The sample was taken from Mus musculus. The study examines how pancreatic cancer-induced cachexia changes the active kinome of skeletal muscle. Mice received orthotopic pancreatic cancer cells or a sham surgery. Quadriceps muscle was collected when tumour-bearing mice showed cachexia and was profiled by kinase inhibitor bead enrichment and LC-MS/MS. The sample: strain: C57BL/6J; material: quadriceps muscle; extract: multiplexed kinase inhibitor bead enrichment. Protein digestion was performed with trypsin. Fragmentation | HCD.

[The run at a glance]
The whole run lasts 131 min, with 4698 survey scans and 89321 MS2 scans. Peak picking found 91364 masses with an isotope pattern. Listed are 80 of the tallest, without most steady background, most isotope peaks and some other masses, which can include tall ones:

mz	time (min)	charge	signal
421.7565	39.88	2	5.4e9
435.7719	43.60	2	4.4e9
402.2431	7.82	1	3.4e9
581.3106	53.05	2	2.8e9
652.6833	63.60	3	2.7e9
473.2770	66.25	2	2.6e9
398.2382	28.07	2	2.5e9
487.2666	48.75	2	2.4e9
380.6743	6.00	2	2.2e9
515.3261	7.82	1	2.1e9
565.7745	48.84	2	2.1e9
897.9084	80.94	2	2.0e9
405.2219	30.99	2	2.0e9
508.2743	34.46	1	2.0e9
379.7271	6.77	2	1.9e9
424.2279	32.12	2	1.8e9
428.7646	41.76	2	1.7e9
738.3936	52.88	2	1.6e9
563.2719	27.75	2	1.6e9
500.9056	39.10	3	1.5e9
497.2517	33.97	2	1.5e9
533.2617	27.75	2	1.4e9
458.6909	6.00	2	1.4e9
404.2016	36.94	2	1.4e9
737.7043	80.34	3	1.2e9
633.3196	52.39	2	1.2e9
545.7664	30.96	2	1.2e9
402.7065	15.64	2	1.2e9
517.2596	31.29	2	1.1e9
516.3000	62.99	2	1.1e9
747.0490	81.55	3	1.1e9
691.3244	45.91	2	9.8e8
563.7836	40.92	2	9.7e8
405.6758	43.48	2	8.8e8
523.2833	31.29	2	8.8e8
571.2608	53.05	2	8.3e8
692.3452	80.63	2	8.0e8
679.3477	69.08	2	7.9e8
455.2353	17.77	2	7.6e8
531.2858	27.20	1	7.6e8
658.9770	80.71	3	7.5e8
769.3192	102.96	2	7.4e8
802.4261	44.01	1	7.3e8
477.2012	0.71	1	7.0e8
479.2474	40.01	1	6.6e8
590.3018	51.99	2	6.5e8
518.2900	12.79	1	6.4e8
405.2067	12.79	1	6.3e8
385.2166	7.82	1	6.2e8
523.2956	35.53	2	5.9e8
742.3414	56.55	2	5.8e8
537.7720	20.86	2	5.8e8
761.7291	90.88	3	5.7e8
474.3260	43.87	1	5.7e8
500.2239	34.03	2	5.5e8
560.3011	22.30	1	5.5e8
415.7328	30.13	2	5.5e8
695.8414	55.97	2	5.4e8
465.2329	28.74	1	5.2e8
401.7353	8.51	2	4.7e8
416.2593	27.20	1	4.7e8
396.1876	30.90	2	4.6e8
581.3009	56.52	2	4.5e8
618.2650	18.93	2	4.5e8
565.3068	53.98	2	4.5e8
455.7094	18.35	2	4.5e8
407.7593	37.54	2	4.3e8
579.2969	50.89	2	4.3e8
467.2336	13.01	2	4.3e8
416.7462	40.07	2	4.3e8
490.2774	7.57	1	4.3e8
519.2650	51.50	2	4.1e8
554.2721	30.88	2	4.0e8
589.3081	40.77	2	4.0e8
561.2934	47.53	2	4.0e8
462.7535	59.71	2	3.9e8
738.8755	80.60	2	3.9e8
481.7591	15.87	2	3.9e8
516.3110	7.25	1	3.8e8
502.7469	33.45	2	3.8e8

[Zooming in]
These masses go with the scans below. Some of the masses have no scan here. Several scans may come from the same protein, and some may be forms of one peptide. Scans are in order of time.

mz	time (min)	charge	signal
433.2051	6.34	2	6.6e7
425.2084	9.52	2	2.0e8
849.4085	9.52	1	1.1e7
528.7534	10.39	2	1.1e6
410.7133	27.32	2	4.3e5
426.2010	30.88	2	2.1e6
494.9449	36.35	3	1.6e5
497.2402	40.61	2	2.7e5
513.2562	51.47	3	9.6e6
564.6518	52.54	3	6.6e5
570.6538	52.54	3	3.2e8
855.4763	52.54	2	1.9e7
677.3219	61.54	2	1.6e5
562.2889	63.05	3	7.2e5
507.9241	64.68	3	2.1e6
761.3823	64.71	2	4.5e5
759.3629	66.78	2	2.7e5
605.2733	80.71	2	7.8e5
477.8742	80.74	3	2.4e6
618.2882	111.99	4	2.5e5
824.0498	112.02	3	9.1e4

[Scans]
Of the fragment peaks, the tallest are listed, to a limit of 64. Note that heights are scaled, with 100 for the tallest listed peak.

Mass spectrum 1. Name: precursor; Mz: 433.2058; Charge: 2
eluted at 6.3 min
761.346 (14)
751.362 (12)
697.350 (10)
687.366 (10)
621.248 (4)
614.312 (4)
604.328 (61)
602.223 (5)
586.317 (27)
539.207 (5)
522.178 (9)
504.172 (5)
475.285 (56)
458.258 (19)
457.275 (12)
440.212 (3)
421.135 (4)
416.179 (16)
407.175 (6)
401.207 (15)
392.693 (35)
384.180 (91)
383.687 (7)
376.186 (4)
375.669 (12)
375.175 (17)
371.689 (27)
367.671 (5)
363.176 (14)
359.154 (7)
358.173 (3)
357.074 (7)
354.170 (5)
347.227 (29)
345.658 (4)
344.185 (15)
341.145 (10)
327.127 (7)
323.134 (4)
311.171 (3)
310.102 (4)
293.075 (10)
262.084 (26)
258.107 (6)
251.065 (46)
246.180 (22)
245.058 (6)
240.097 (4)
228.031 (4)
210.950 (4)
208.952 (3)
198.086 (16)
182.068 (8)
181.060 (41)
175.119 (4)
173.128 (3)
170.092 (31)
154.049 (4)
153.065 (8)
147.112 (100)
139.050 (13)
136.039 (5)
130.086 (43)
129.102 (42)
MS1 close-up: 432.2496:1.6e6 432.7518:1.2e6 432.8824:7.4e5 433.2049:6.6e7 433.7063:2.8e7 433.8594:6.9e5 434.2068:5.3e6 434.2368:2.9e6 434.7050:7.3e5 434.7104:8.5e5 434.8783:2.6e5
What each peak is: 147.112 (y1); 246.180 (y2); 347.227 (y3); 475.285 (y4); 604.328 (y5); 751.362 (y6); 376.186 (y6^2); 262.084 (b2); 129.102 (y1-H2O); 130.086 (y1-NH3); 457.275 (y4-H2O); 458.258 (y4-NH3); 586.317 (y5-H2O); 687.366 (y6-CH4SO); 344.185 (y6-CH4SO^2); 367.671 (y6-NH3^2); 198.086 (b2-CH4SO); 245.058 (b2-NH3); 327.127 (b3-CH4SO); 602.223 (b5-H2O); 401.207 (parent-CH4SO^2); 240.097 (EQ-H2O internal); 258.107 (EQ internal); 341.145 (EQT-H2O internal); 359.154 (EQT internal)
Top candidate: NM(+15.99)EQTVK
ID confidence: very high
Protein: Myosin-4 (Myh4, Q5SX39) (or a close relative)

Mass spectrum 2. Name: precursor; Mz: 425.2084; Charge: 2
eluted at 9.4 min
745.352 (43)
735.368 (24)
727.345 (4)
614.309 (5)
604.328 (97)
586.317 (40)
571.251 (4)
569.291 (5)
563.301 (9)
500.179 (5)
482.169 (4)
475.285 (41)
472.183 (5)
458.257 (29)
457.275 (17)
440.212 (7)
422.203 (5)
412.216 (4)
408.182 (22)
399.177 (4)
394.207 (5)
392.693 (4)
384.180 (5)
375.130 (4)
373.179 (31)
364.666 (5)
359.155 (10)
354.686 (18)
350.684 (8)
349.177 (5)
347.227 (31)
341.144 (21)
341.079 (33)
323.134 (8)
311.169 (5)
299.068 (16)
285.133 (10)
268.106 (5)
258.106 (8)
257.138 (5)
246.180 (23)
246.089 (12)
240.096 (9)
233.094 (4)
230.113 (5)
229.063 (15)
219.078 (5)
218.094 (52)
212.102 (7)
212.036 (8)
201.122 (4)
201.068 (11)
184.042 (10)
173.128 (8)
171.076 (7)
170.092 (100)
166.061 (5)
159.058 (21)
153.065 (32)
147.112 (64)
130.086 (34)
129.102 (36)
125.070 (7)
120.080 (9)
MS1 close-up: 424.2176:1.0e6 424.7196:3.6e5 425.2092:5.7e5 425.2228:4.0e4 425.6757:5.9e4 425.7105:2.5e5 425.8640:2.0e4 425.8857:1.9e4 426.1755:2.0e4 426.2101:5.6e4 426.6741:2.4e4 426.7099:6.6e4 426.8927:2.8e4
Against scan 1, the neutral mass is about 15.99 Da lighter. The peaks in common include scan 1's y1, y2, y3, y4 and y5. Shifted by that mass: that scan's b2 to 246.089, y6 to 735.368.
What each peak is: 147.112 (y1); 246.180 (y2); 347.227 (y3); 475.285 (y4); 604.328 (y5); 735.368 (y6); 246.089 (b2); 375.130 (b3); 129.102 (y1-H2O); 130.086 (y1-NH3); 457.275 (y4-H2O); 458.257 (y4-NH3); 586.317 (y5-H2O); 229.063 (b2-NH3); 218.094 (a2); 173.128 (TV-CO internal); 201.122 (TV internal); 212.102 (QT-H2O internal); 230.113 (QT internal); 240.096 (EQ-H2O internal); 258.106 (EQ internal); 341.144 (EQT-H2O internal); 359.155 (EQT internal)
Top candidate: NMEQTVK
ID confidence: very high
Protein: Myosin-4 (Myh4, Q5SX39) (or a close relative)

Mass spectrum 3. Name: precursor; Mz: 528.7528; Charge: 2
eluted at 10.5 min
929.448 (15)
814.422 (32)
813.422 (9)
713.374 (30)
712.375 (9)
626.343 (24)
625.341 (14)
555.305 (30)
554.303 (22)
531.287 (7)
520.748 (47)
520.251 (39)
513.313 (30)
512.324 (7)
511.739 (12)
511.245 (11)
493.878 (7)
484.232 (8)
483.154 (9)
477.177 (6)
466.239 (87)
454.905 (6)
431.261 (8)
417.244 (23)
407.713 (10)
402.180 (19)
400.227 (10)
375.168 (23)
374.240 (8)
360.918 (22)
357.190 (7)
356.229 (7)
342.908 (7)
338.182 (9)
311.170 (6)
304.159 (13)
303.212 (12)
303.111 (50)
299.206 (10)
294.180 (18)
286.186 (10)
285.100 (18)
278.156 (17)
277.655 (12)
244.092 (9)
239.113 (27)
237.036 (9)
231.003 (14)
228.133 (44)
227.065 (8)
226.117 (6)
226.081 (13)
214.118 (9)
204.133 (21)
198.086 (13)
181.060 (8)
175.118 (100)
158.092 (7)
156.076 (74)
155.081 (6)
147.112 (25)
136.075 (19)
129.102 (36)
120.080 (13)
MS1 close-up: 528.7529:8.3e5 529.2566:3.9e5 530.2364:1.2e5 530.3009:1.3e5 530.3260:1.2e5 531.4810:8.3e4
What each peak is: 175.118 (y1); 304.159 (y2); 417.244 (y3); 554.303 (y4); 277.655 (y4^2); 625.341 (y5); 712.375 (y6); 813.422 (y7); 244.092 (b2); 158.092 (y1-NH3); 226.081 (b2-H2O); 227.065 (b2-NH3)
Top candidate: QDTSAHLER
ID confidence: very high
Protein: Myosin-4 (Myh4, Q5SX39) (or a close relative)

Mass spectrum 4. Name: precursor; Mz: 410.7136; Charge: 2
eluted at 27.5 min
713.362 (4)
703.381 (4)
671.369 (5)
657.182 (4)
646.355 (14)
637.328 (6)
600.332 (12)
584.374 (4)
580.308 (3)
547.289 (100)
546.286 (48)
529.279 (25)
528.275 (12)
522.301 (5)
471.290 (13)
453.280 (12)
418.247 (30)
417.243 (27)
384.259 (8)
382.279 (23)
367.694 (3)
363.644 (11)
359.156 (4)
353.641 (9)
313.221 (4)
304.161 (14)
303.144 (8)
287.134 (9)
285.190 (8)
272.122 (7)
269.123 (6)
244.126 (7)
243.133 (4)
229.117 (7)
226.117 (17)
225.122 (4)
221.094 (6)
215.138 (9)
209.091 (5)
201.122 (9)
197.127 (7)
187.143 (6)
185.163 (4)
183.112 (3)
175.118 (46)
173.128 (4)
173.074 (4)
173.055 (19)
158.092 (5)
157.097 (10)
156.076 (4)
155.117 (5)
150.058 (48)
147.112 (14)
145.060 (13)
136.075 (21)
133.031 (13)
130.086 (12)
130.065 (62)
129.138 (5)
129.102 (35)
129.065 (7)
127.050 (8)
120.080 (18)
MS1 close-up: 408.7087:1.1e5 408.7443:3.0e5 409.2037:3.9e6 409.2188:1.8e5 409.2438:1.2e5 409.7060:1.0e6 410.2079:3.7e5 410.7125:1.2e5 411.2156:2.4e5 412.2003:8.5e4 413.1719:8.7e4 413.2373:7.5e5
What each peak is: -
Top candidate: unknown

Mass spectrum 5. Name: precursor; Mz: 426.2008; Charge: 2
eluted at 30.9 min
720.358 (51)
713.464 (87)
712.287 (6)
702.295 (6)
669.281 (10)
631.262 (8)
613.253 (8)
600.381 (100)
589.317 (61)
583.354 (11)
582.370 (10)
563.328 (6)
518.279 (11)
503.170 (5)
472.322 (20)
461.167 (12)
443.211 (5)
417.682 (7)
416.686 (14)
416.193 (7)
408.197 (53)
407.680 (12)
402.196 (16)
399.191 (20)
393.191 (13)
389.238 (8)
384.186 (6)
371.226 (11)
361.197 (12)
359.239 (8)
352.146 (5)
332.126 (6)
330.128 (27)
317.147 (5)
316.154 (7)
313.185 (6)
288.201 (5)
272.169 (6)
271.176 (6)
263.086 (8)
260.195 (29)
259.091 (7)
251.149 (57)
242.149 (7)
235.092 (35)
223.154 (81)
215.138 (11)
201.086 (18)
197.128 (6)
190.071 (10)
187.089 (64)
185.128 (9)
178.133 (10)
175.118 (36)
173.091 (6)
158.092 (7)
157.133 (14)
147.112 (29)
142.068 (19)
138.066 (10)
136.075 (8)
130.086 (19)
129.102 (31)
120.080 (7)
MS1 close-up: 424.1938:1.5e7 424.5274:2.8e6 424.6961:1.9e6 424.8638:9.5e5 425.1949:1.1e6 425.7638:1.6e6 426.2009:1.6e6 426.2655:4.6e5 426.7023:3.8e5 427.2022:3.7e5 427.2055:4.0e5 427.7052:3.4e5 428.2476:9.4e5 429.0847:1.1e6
What each peak is: 147.112 (y1); 260.195 (y2); 389.238 (y3); 518.279 (y4); 589.317 (y5); 720.358 (y6); 263.086 (b2); 129.102 (y1-H2O); 130.086 (y1-NH3); 371.226 (y3-H2O); 235.092 (a2); 330.128 (AEE internal); 332.126 (MAE internal); 443.211 (AEEL internal); 461.167 (MAEE internal)
Top candidate: MMAEELK
ID confidence: very high
Protein: Myosin-4 (Myh4, Q5SX39) (or a close relative)

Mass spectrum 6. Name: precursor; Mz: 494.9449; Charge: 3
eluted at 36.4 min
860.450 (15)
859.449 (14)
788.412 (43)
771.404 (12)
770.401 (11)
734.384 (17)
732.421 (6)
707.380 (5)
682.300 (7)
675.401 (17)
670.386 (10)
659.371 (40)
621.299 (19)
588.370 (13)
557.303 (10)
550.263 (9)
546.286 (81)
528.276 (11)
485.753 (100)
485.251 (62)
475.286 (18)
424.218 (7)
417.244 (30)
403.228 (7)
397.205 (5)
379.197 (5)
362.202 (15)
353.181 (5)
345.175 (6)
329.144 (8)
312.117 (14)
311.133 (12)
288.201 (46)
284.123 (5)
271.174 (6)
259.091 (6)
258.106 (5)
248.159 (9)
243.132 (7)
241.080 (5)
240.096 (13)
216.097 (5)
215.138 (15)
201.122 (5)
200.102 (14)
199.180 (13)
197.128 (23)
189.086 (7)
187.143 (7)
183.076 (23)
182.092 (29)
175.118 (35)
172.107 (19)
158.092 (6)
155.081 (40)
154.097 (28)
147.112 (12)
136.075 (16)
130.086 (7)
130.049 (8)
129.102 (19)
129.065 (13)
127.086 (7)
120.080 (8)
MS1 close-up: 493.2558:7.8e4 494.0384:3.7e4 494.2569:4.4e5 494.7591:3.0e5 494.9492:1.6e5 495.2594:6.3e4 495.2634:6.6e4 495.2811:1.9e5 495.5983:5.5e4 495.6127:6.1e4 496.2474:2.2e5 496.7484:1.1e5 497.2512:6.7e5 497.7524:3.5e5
What each peak is: 147.112 (y1); 248.159 (y2); 362.202 (y3); 475.286 (y4); 588.370 (y5); 675.401 (y6); 707.380 (b6); 129.102 (y1-H2O); 130.086 (y1-NH3); 345.175 (y3-NH3); 199.180 (a2)
Top candidate: LLHTQNTSLINTK
ID confidence: high
Protein: Myosin-4 (Myh4, Q5SX39) (or a close relative)

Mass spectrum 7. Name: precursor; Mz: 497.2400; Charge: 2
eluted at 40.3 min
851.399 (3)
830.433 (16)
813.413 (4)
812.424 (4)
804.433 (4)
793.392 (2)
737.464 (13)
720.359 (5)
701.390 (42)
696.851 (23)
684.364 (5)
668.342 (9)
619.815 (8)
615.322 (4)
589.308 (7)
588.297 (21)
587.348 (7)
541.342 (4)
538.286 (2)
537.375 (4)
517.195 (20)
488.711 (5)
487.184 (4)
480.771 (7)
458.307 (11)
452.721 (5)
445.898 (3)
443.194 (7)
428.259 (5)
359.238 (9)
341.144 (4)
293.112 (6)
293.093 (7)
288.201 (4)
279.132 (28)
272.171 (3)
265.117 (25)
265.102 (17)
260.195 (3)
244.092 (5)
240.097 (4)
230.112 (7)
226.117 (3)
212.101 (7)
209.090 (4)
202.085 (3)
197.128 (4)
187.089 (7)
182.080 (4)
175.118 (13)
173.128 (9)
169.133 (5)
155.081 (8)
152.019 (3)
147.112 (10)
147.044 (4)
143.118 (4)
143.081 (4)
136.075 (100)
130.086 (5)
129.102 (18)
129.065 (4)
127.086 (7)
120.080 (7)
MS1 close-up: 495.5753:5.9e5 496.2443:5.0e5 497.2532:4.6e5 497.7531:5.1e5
Compared with scan 5, this peptide measures about 142.08 Da heavier. The peaks in common include scan 5's y1, y2, y5 and y6.
What each peak is: 147.112 (y1); 260.195 (y2); 589.308 (y5); 720.359 (y6); 851.399 (y7); 143.081 (b2); 129.102 (y1-H2O); 130.086 (y1-NH3); 452.721 (y8-H2O^2)
Top candidate: AAMMAEELK
ID confidence: high
Protein: Myosin-4 (Myh4, Q5SX39) (or a close relative)

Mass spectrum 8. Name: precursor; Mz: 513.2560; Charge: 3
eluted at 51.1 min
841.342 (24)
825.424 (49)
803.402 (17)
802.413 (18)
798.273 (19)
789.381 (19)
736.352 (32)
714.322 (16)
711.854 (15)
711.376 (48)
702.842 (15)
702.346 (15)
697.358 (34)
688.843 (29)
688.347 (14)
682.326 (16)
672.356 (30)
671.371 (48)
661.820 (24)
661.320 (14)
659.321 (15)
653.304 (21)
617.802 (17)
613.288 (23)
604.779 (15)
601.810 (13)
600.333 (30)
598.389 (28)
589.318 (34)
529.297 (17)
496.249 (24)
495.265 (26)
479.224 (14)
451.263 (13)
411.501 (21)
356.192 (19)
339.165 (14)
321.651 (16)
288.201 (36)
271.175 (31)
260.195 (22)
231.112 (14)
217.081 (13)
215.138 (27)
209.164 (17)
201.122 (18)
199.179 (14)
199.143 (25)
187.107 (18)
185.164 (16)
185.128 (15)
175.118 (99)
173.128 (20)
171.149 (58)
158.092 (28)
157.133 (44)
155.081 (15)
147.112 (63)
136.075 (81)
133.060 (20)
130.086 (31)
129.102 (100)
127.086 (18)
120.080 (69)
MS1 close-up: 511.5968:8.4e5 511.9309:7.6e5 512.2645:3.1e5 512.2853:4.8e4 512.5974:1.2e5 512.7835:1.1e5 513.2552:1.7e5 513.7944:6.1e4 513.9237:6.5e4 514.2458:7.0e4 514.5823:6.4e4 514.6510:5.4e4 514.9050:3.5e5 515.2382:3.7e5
Relative to scan 7, the neutral mass is about 544.28 Da heavier. The peaks in common include scan 7's y1, y2 and y5.
What each peak is: 147.112 (y1); 260.195 (y2); 589.318 (y5); 736.352 (y6); 529.297 (b5); 600.333 (b6); 671.371 (b7); 802.413 (b8); 129.102 (y1-H2O); 130.086 (y1-NH3); 672.356 (y6-CH4SO)
Top candidate: KAITDAAMM(+15.99)AEELK
ID confidence: very high
Protein: Myosin-4 (Myh4, Q5SX39) (or a close relative)

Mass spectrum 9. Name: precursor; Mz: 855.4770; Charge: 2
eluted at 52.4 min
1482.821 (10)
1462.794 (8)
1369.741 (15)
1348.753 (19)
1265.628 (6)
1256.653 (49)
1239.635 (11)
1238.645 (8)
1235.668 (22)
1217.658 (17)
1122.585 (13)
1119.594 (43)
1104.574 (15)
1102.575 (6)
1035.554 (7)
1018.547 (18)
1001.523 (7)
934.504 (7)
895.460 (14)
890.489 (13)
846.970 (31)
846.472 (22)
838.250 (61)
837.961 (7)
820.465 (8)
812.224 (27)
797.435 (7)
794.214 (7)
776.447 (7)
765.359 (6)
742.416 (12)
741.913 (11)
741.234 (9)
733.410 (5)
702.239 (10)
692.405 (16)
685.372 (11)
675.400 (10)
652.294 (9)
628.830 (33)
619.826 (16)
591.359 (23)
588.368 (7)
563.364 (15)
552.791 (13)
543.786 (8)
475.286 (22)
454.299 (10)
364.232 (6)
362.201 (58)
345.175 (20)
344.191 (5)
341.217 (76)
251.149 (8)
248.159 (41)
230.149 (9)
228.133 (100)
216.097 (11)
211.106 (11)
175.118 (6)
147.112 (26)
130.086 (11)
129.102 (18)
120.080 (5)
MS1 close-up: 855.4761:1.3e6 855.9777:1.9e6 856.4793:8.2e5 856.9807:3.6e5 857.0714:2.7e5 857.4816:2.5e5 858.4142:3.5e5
Compared with scan 6, the neutral mass is about 227.13 Da heavier. Shared peaks include scan 6's y1, y2, y3, y4, y5 and y6. Moved by the same mass: that scan's b6 to 934.504 (b8 here).
What each peak is: 147.112 (y1); 248.159 (y2); 362.201 (y3); 475.286 (y4); 588.368 (y5); 675.400 (y6); 776.447 (y7); 890.489 (y8); 1018.547 (y9); 1119.594 (y10); 1256.653 (y11); 628.830 (y11^2); 1369.741 (y12); 685.372 (y12^2); 1482.821 (y13); 741.913 (y13^2); 228.133 (b2); 341.217 (b3); 454.299 (b4); 591.359 (b5); 692.405 (b6); 820.465 (b7); 934.504 (b8); 1035.554 (b9); 1122.585 (b10); 1235.668 (b11); 1348.753 (b12); 1462.794 (b13); 129.102 (y1-H2O); 130.086 (y1-NH3); 230.149 (y2-H2O); 344.191 (y3-H2O); 345.175 (y3-NH3); 1001.523 (y9-NH3); 1102.575 (y10-NH3); 1238.645 (y11-H2O); 1239.635 (y11-NH3); 619.826 (y11-H2O^2); 797.435 (y14-NH3^2); 211.106 (b2-NH3); 1104.574 (b10-H2O); 552.791 (b10-H2O^2); 1217.658 (b11-H2O); 563.364 (a5); 846.472 (parent-H2O^2); 846.970 (parent-NH3^2); 216.097 (NT internal); 251.149 (LH internal); 364.232 (LLH internal); 742.416 (y13^2+i)
Top candidate: VQLLHTQNTSLINTK
ID confidence: very high
Protein: Myosin-4 (Myh4, Q5SX39) (or a close relative)

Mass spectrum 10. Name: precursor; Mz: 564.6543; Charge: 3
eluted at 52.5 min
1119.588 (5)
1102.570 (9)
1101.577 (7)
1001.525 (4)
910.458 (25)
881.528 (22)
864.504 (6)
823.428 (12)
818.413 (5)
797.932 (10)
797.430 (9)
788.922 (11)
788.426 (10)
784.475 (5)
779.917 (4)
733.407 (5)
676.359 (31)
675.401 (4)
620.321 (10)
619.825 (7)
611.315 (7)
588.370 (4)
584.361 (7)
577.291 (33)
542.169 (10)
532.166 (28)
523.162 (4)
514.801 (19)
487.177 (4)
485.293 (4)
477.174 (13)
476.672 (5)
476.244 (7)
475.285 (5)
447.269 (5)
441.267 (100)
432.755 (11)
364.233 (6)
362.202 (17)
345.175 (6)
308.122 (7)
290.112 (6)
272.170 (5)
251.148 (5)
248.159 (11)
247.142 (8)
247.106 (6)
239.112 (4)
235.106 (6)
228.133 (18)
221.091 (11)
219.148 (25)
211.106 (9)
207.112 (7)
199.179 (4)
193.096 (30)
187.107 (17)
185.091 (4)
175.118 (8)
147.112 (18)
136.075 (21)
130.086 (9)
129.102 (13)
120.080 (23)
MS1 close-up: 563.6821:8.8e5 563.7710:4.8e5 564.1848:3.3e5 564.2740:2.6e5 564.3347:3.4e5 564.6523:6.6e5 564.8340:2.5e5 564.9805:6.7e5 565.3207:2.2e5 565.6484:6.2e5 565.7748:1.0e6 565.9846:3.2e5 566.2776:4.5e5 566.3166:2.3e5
Relative to scan 9, this peptide measures about 18.00 Da lighter. The peaks in common include that scan's b2, y1, y2, y3, y4, y5 and y6. Moved by the same mass, divided by the ion's charge: that scan's y10 to 1101.577, y11^2 to 619.825.
What each peak is: 147.112 (y1); 248.159 (y2); 362.202 (y3); 475.285 (y4); 588.370 (y5); 675.401 (y6); 1101.577 (y10); 619.825 (y11^2); 228.133 (b2); 129.102 (y1-H2O); 130.086 (y1-NH3); 345.175 (y3-NH3); 1001.525 (y9-NH3); 611.315 (y11-NH3^2); 788.426 (y14-NH3^2); 211.106 (b2-NH3); 364.233 (LLH internal); 447.269 (LLHT(-18.01) internal); 788.922 (y14-NH3^2+i)
Top candidate: VQLLHT(-18.01)QNTSLINTK
ID confidence: moderate
Competing matches: VQLLHTQNT(-18.01)SLINTK (very low)
Same sequence; the site is what is uncertain.
Protein: Myosin-4 (Myh4, Q5SX39) (or a close relative)

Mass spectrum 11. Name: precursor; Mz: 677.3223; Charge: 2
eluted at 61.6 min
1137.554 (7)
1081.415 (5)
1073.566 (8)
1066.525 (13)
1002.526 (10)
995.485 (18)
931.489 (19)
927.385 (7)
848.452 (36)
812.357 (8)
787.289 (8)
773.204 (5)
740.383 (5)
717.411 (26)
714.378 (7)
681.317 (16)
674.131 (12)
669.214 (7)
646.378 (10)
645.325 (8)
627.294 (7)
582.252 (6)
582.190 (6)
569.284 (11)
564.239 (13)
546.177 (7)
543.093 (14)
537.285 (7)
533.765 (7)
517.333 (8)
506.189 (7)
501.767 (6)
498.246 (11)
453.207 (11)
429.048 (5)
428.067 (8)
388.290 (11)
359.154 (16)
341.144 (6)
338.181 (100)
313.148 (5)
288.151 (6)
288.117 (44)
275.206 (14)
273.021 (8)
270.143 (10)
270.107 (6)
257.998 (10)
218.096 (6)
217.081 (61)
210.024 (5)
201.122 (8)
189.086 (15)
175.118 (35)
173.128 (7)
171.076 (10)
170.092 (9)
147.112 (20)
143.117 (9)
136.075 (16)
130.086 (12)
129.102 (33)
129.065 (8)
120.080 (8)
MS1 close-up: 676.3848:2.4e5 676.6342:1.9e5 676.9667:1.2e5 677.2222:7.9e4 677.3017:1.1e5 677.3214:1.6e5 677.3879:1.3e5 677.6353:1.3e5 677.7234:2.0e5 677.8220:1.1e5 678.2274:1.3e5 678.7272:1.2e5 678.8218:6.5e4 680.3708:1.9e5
What each peak is: 147.112 (y1); 275.206 (y2); 388.290 (y3); 517.333 (y4); 646.378 (y5); 717.411 (y6); 848.452 (y7); 995.485 (y8); 498.246 (y8^2); 1066.525 (y9); 533.765 (y9^2); 1137.554 (y10); 569.284 (y10^2); 217.081 (b2); 288.117 (b3); 359.154 (b4); 506.189 (b5); 129.102 (y1-H2O); 130.086 (y1-NH3); 931.489 (y8-CH4SO); 1002.526 (y9-CH4SO); 501.767 (y9-CH4SO^2); 1073.566 (y10-CH4SO); 537.285 (y10-CH4SO^2); 270.107 (b3-H2O); 341.144 (b4-H2O); 189.086 (a2); 645.325 (parent-CH4SO^2)
Top candidate: TDAAM(+15.99)MAEELKK
ID confidence: very high
Protein: Myosin-4 (Myh4, Q5SX39) (or a close relative)

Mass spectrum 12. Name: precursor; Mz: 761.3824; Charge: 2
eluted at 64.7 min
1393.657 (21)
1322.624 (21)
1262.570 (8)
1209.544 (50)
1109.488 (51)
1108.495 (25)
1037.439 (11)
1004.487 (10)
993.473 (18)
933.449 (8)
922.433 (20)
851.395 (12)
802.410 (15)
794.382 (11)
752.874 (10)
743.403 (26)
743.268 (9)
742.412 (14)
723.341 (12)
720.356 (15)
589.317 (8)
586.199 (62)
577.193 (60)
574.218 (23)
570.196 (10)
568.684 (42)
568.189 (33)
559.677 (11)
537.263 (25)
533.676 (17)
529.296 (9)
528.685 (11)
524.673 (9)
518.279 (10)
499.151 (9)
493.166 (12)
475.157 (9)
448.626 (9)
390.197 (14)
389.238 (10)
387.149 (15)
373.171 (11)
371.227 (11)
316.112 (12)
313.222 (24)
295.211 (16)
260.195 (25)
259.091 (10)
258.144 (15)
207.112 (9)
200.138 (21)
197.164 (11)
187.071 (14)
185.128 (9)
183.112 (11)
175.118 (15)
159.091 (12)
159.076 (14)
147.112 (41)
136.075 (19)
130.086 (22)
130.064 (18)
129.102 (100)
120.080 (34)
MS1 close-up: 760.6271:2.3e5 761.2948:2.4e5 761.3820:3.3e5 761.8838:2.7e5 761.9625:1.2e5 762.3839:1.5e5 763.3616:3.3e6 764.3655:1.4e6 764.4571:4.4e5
Against scan 8, this peptide measures about 16.00 Da lighter. Recurring here: scan 8's b5, b8, y1, y2 and y5. Shifted by that mass: scan 8's y6 to 720.356.
What each peak is: 147.112 (y1); 260.195 (y2); 389.238 (y3); 518.279 (y4); 589.317 (y5); 720.356 (y6); 851.395 (y7); 922.433 (y8); 993.473 (y9); 1108.495 (y10); 1209.544 (y11); 1322.624 (y12); 1393.657 (y13); 200.138 (b2); 313.222 (b3); 529.296 (b5); 802.410 (b8); 933.449 (b9); 1004.487 (b10); 1262.570 (b12); 129.102 (y1-H2O); 130.086 (y1-NH3); 371.227 (y3-H2O); 183.112 (b2-NH3); 295.211 (b3-H2O); 752.874 (parent-NH3^2)
Top candidate: KAITDAAMMAEELK
ID confidence: very high
Protein: Myosin-4 (Myh4, Q5SX39) (or a close relative)

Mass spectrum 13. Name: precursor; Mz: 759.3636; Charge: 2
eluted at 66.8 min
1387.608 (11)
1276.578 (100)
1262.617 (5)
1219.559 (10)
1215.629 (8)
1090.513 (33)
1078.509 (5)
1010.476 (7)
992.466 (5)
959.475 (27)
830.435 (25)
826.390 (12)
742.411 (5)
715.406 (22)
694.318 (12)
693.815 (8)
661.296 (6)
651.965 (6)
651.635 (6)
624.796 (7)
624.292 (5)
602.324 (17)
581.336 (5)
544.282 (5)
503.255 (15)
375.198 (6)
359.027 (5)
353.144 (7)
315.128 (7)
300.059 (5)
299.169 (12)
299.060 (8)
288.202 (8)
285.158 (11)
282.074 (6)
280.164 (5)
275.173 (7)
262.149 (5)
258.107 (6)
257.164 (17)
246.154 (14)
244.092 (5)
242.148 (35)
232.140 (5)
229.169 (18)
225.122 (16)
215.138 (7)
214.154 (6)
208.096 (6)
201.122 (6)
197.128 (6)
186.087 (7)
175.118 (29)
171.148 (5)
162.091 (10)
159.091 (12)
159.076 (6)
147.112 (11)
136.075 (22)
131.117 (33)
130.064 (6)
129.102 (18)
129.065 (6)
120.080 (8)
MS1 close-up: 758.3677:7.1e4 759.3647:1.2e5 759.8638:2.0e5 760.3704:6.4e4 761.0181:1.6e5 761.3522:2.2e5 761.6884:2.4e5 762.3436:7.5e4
What each peak is: 175.118 (y1); 246.154 (y2); 375.198 (y3); 503.255 (y4); 602.324 (y5); 715.406 (y6); 830.435 (y7); 959.475 (y8); 1090.513 (y9); 1219.559 (y10); 1276.578 (y11); 242.148 (b2); 299.169 (b3); 1387.608 (y12-NH3); 693.815 (y12-H2O^2); 225.122 (b2-NH3); 214.154 (a2); 186.087 (QG internal); 258.107 (QE internal); 315.128 (QGE internal); 694.318 (y12-H2O^2+i)
Top candidate: IQGEMEDIVQEAR
ID confidence: very high
Protein: Myosin-4 (Myh4, Q5SX39) (or a close relative)

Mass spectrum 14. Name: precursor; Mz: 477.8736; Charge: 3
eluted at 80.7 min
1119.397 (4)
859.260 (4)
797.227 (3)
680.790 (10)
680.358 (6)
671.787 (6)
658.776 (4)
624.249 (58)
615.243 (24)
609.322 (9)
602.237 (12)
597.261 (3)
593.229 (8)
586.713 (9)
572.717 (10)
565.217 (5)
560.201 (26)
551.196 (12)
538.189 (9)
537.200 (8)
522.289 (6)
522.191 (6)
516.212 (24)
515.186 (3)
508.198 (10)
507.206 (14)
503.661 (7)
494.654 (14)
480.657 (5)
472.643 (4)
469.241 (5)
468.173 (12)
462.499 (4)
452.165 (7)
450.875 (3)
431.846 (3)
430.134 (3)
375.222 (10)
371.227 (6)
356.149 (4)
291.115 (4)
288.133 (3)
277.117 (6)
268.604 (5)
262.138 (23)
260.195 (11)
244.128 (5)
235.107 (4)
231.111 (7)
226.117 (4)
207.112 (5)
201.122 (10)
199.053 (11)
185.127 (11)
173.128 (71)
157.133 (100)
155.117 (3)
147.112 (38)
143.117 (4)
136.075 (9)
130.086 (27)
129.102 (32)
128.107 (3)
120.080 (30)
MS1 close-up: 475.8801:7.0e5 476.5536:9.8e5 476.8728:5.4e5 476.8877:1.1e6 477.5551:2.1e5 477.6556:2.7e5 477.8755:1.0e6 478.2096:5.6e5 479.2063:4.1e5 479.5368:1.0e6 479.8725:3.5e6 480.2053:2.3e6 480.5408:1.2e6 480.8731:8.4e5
What each peak is: 147.112 (y1); 260.195 (y2); 516.212 (y9^2); 624.249 (y11^2); 680.790 (y12^2); 185.127 (b2); 129.102 (y1-H2O); 130.086 (y1-NH3); 371.227 (y3-H2O); 507.206 (y9-H2O^2); 565.217 (y10-NH3^2); 615.243 (y11-H2O^2); 671.787 (y12-H2O^2); 157.133 (a2)
Top candidate: AITDAAMMAEELK and a calcium ion in place of two protons (+37.947 Da), position not fixed by the fragments
ID confidence: low
Protein: Myosin-4 (Myh4, Q5SX39) (or a close relative), if the peptide is right

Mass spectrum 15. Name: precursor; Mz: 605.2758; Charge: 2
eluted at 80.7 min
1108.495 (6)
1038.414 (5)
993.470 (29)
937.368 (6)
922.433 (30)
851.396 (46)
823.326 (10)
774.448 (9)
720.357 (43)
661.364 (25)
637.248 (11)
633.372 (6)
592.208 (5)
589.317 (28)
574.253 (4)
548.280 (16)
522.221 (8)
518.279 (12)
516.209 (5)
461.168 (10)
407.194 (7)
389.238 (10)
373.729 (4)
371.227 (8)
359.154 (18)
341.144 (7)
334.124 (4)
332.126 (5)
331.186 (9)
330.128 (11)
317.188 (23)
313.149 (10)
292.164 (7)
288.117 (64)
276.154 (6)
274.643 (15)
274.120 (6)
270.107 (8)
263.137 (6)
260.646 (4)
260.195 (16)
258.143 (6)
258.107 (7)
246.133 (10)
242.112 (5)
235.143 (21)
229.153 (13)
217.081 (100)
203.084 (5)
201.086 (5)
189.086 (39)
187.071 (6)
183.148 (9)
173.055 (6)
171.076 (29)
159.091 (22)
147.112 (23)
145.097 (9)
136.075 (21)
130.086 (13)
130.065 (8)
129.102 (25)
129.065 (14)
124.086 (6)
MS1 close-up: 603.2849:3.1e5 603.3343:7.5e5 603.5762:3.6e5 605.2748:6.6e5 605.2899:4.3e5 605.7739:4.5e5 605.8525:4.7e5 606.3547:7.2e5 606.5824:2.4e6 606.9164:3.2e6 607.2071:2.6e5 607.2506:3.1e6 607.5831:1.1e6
Compared with scan 7, this peptide measures about 216.07 Da heavier. The peaks in common include scan 7's y1, y2, y5, y6 and y7. Moved by the same mass: scan 7's b2 to 359.154 (b4 here).
What each peak is: 147.112 (y1); 260.195 (y2); 389.238 (y3); 518.279 (y4); 589.317 (y5); 720.357 (y6); 851.396 (y7); 922.433 (y8); 993.470 (y9); 1108.495 (y10); 217.081 (b2); 288.117 (b3); 359.154 (b4); 129.102 (y1-H2O); 130.086 (y1-NH3); 371.227 (y3-H2O); 270.107 (b3-H2O); 341.144 (b4-H2O); 189.086 (a2); 187.071 (DA internal); 201.086 (AE internal); 203.084 (AM internal); 258.107 (DAA internal); 274.120 (AAM internal); 330.128 (AEE internal); 332.126 (MAE internal); 334.124 (AMM internal); 461.168 (MAEE internal)
Top candidate: TDAAMMAEELK
ID confidence: very high
Protein: Myosin-4 (Myh4, Q5SX39) (or a close relative)

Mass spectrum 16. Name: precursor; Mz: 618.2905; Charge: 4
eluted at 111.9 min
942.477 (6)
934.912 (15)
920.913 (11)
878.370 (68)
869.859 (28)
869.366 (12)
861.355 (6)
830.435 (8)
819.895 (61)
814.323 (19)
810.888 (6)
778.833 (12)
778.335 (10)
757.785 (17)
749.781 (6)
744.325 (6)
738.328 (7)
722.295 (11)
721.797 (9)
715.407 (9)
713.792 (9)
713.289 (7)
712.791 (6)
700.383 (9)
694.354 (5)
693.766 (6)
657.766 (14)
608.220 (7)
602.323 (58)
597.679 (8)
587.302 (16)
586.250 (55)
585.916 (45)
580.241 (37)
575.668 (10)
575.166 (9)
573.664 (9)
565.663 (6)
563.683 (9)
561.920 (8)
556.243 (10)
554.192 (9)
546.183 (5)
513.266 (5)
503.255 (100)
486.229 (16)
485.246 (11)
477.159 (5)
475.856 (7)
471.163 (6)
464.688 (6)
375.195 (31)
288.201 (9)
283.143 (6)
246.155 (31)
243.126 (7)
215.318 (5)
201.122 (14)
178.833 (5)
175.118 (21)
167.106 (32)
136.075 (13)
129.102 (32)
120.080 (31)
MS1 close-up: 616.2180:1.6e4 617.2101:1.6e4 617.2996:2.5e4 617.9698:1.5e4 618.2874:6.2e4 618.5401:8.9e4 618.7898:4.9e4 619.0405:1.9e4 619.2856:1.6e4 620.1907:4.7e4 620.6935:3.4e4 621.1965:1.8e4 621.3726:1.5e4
Compared with scan 13, the neutral mass is about 952.42 Da heavier. The peaks in common include that scan's y1, y2, y3, y4, y5, y6 and y7.
What each peak is: 175.118 (y1); 246.155 (y2); 375.195 (y3); 503.255 (y4); 602.323 (y5); 715.407 (y6); 830.435 (y7); 657.766 (y11^2); 721.797 (y12^2); 778.335 (y13^2); 587.302 (b5); 700.383 (b6); 878.370 (b15^2); 934.912 (b16^2); 485.246 (y4-H2O); 486.229 (y4-NH3); 243.126 (y4-H2O^2); 712.791 (y12-H2O^2); 713.289 (y12-NH3^2); 869.366 (b15-H2O^2); 869.859 (b15-NH3^2); 201.122 (IS internal); 713.792 (y12-NH3^2+i); 722.295 (y12^2+i); 778.833 (y13^2+i)
Top candidate: KLETDISQIQGEMEDIVQEAR and a potassium ion in place of a proton (+37.956 Da), position not fixed by the fragments
ID confidence: high
Protein: Myosin-4 (Myh4, Q5SX39) (or a close relative)

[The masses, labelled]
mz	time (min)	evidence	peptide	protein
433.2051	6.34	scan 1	NM(+15.99)EQTVK	Myh4 (or a close relative)
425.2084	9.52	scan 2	NMEQTVK	Myh4 (or a close relative)
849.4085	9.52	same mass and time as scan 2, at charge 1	NMEQTVK	Myh4 (or a close relative)
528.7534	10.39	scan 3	QDTSAHLER	Myh4 (or a close relative)
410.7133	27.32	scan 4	no label	-
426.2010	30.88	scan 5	MMAEELK	Myh4 (or a close relative)
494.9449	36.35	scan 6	LLHTQNTSLINTK	Myh4 (or a close relative)
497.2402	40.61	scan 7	AAMMAEELK	Myh4 (or a close relative)
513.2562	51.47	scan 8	KAITDAAMM(+15.99)AEELK	Myh4 (or a close relative)
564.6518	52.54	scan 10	VQLLHT(-18.01)QNTSLINTK (site uncertain)	Myh4 (or a close relative)
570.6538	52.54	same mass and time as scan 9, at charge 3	VQLLHTQNTSLINTK	Myh4 (or a close relative)
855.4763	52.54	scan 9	VQLLHTQNTSLINTK	Myh4 (or a close relative)
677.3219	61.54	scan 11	TDAAM(+15.99)MAEELKK	Myh4 (or a close relative)
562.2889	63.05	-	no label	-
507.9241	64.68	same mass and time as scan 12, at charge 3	KAITDAAMMAEELK	Myh4 (or a close relative)
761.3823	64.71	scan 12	KAITDAAMMAEELK	Myh4 (or a close relative)
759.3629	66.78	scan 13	IQGEMEDIVQEAR	Myh4 (or a close relative)
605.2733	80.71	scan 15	TDAAMMAEELK	Myh4 (or a close relative)
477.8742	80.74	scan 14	AITDAAMMAEELK with a calcium ion in place of two protons (+37.947 Da); the site is not settled (only a guess)	Myh4 (or a close relative), if the peptide is right
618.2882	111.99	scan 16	KLETDISQIQGEMEDIVQEAR plus a potassium ion in place of a proton (+37.956 Da), site not determined	Myh4 (or a close relative)
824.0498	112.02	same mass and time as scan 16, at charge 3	KLETDISQIQGEMEDIVQEAR with a potassium ion in place of a proton (+37.956 Da); the site is not settled	Myh4 (or a close relative)

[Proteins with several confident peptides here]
- Scans 1, 2, 3, 5, 6, 7, 8, 9, 10, 11, 12, 13, 15 and 16: 11 peptides of Myosin-4 (Myh4, Q5SX39). These scans cover residues 1717-1731, 1733-1753, 1761-1775, 1777-1785 and 1789-1795 of its 1939 residues. Each could also come from a close relative. Scan 14 may belong here too.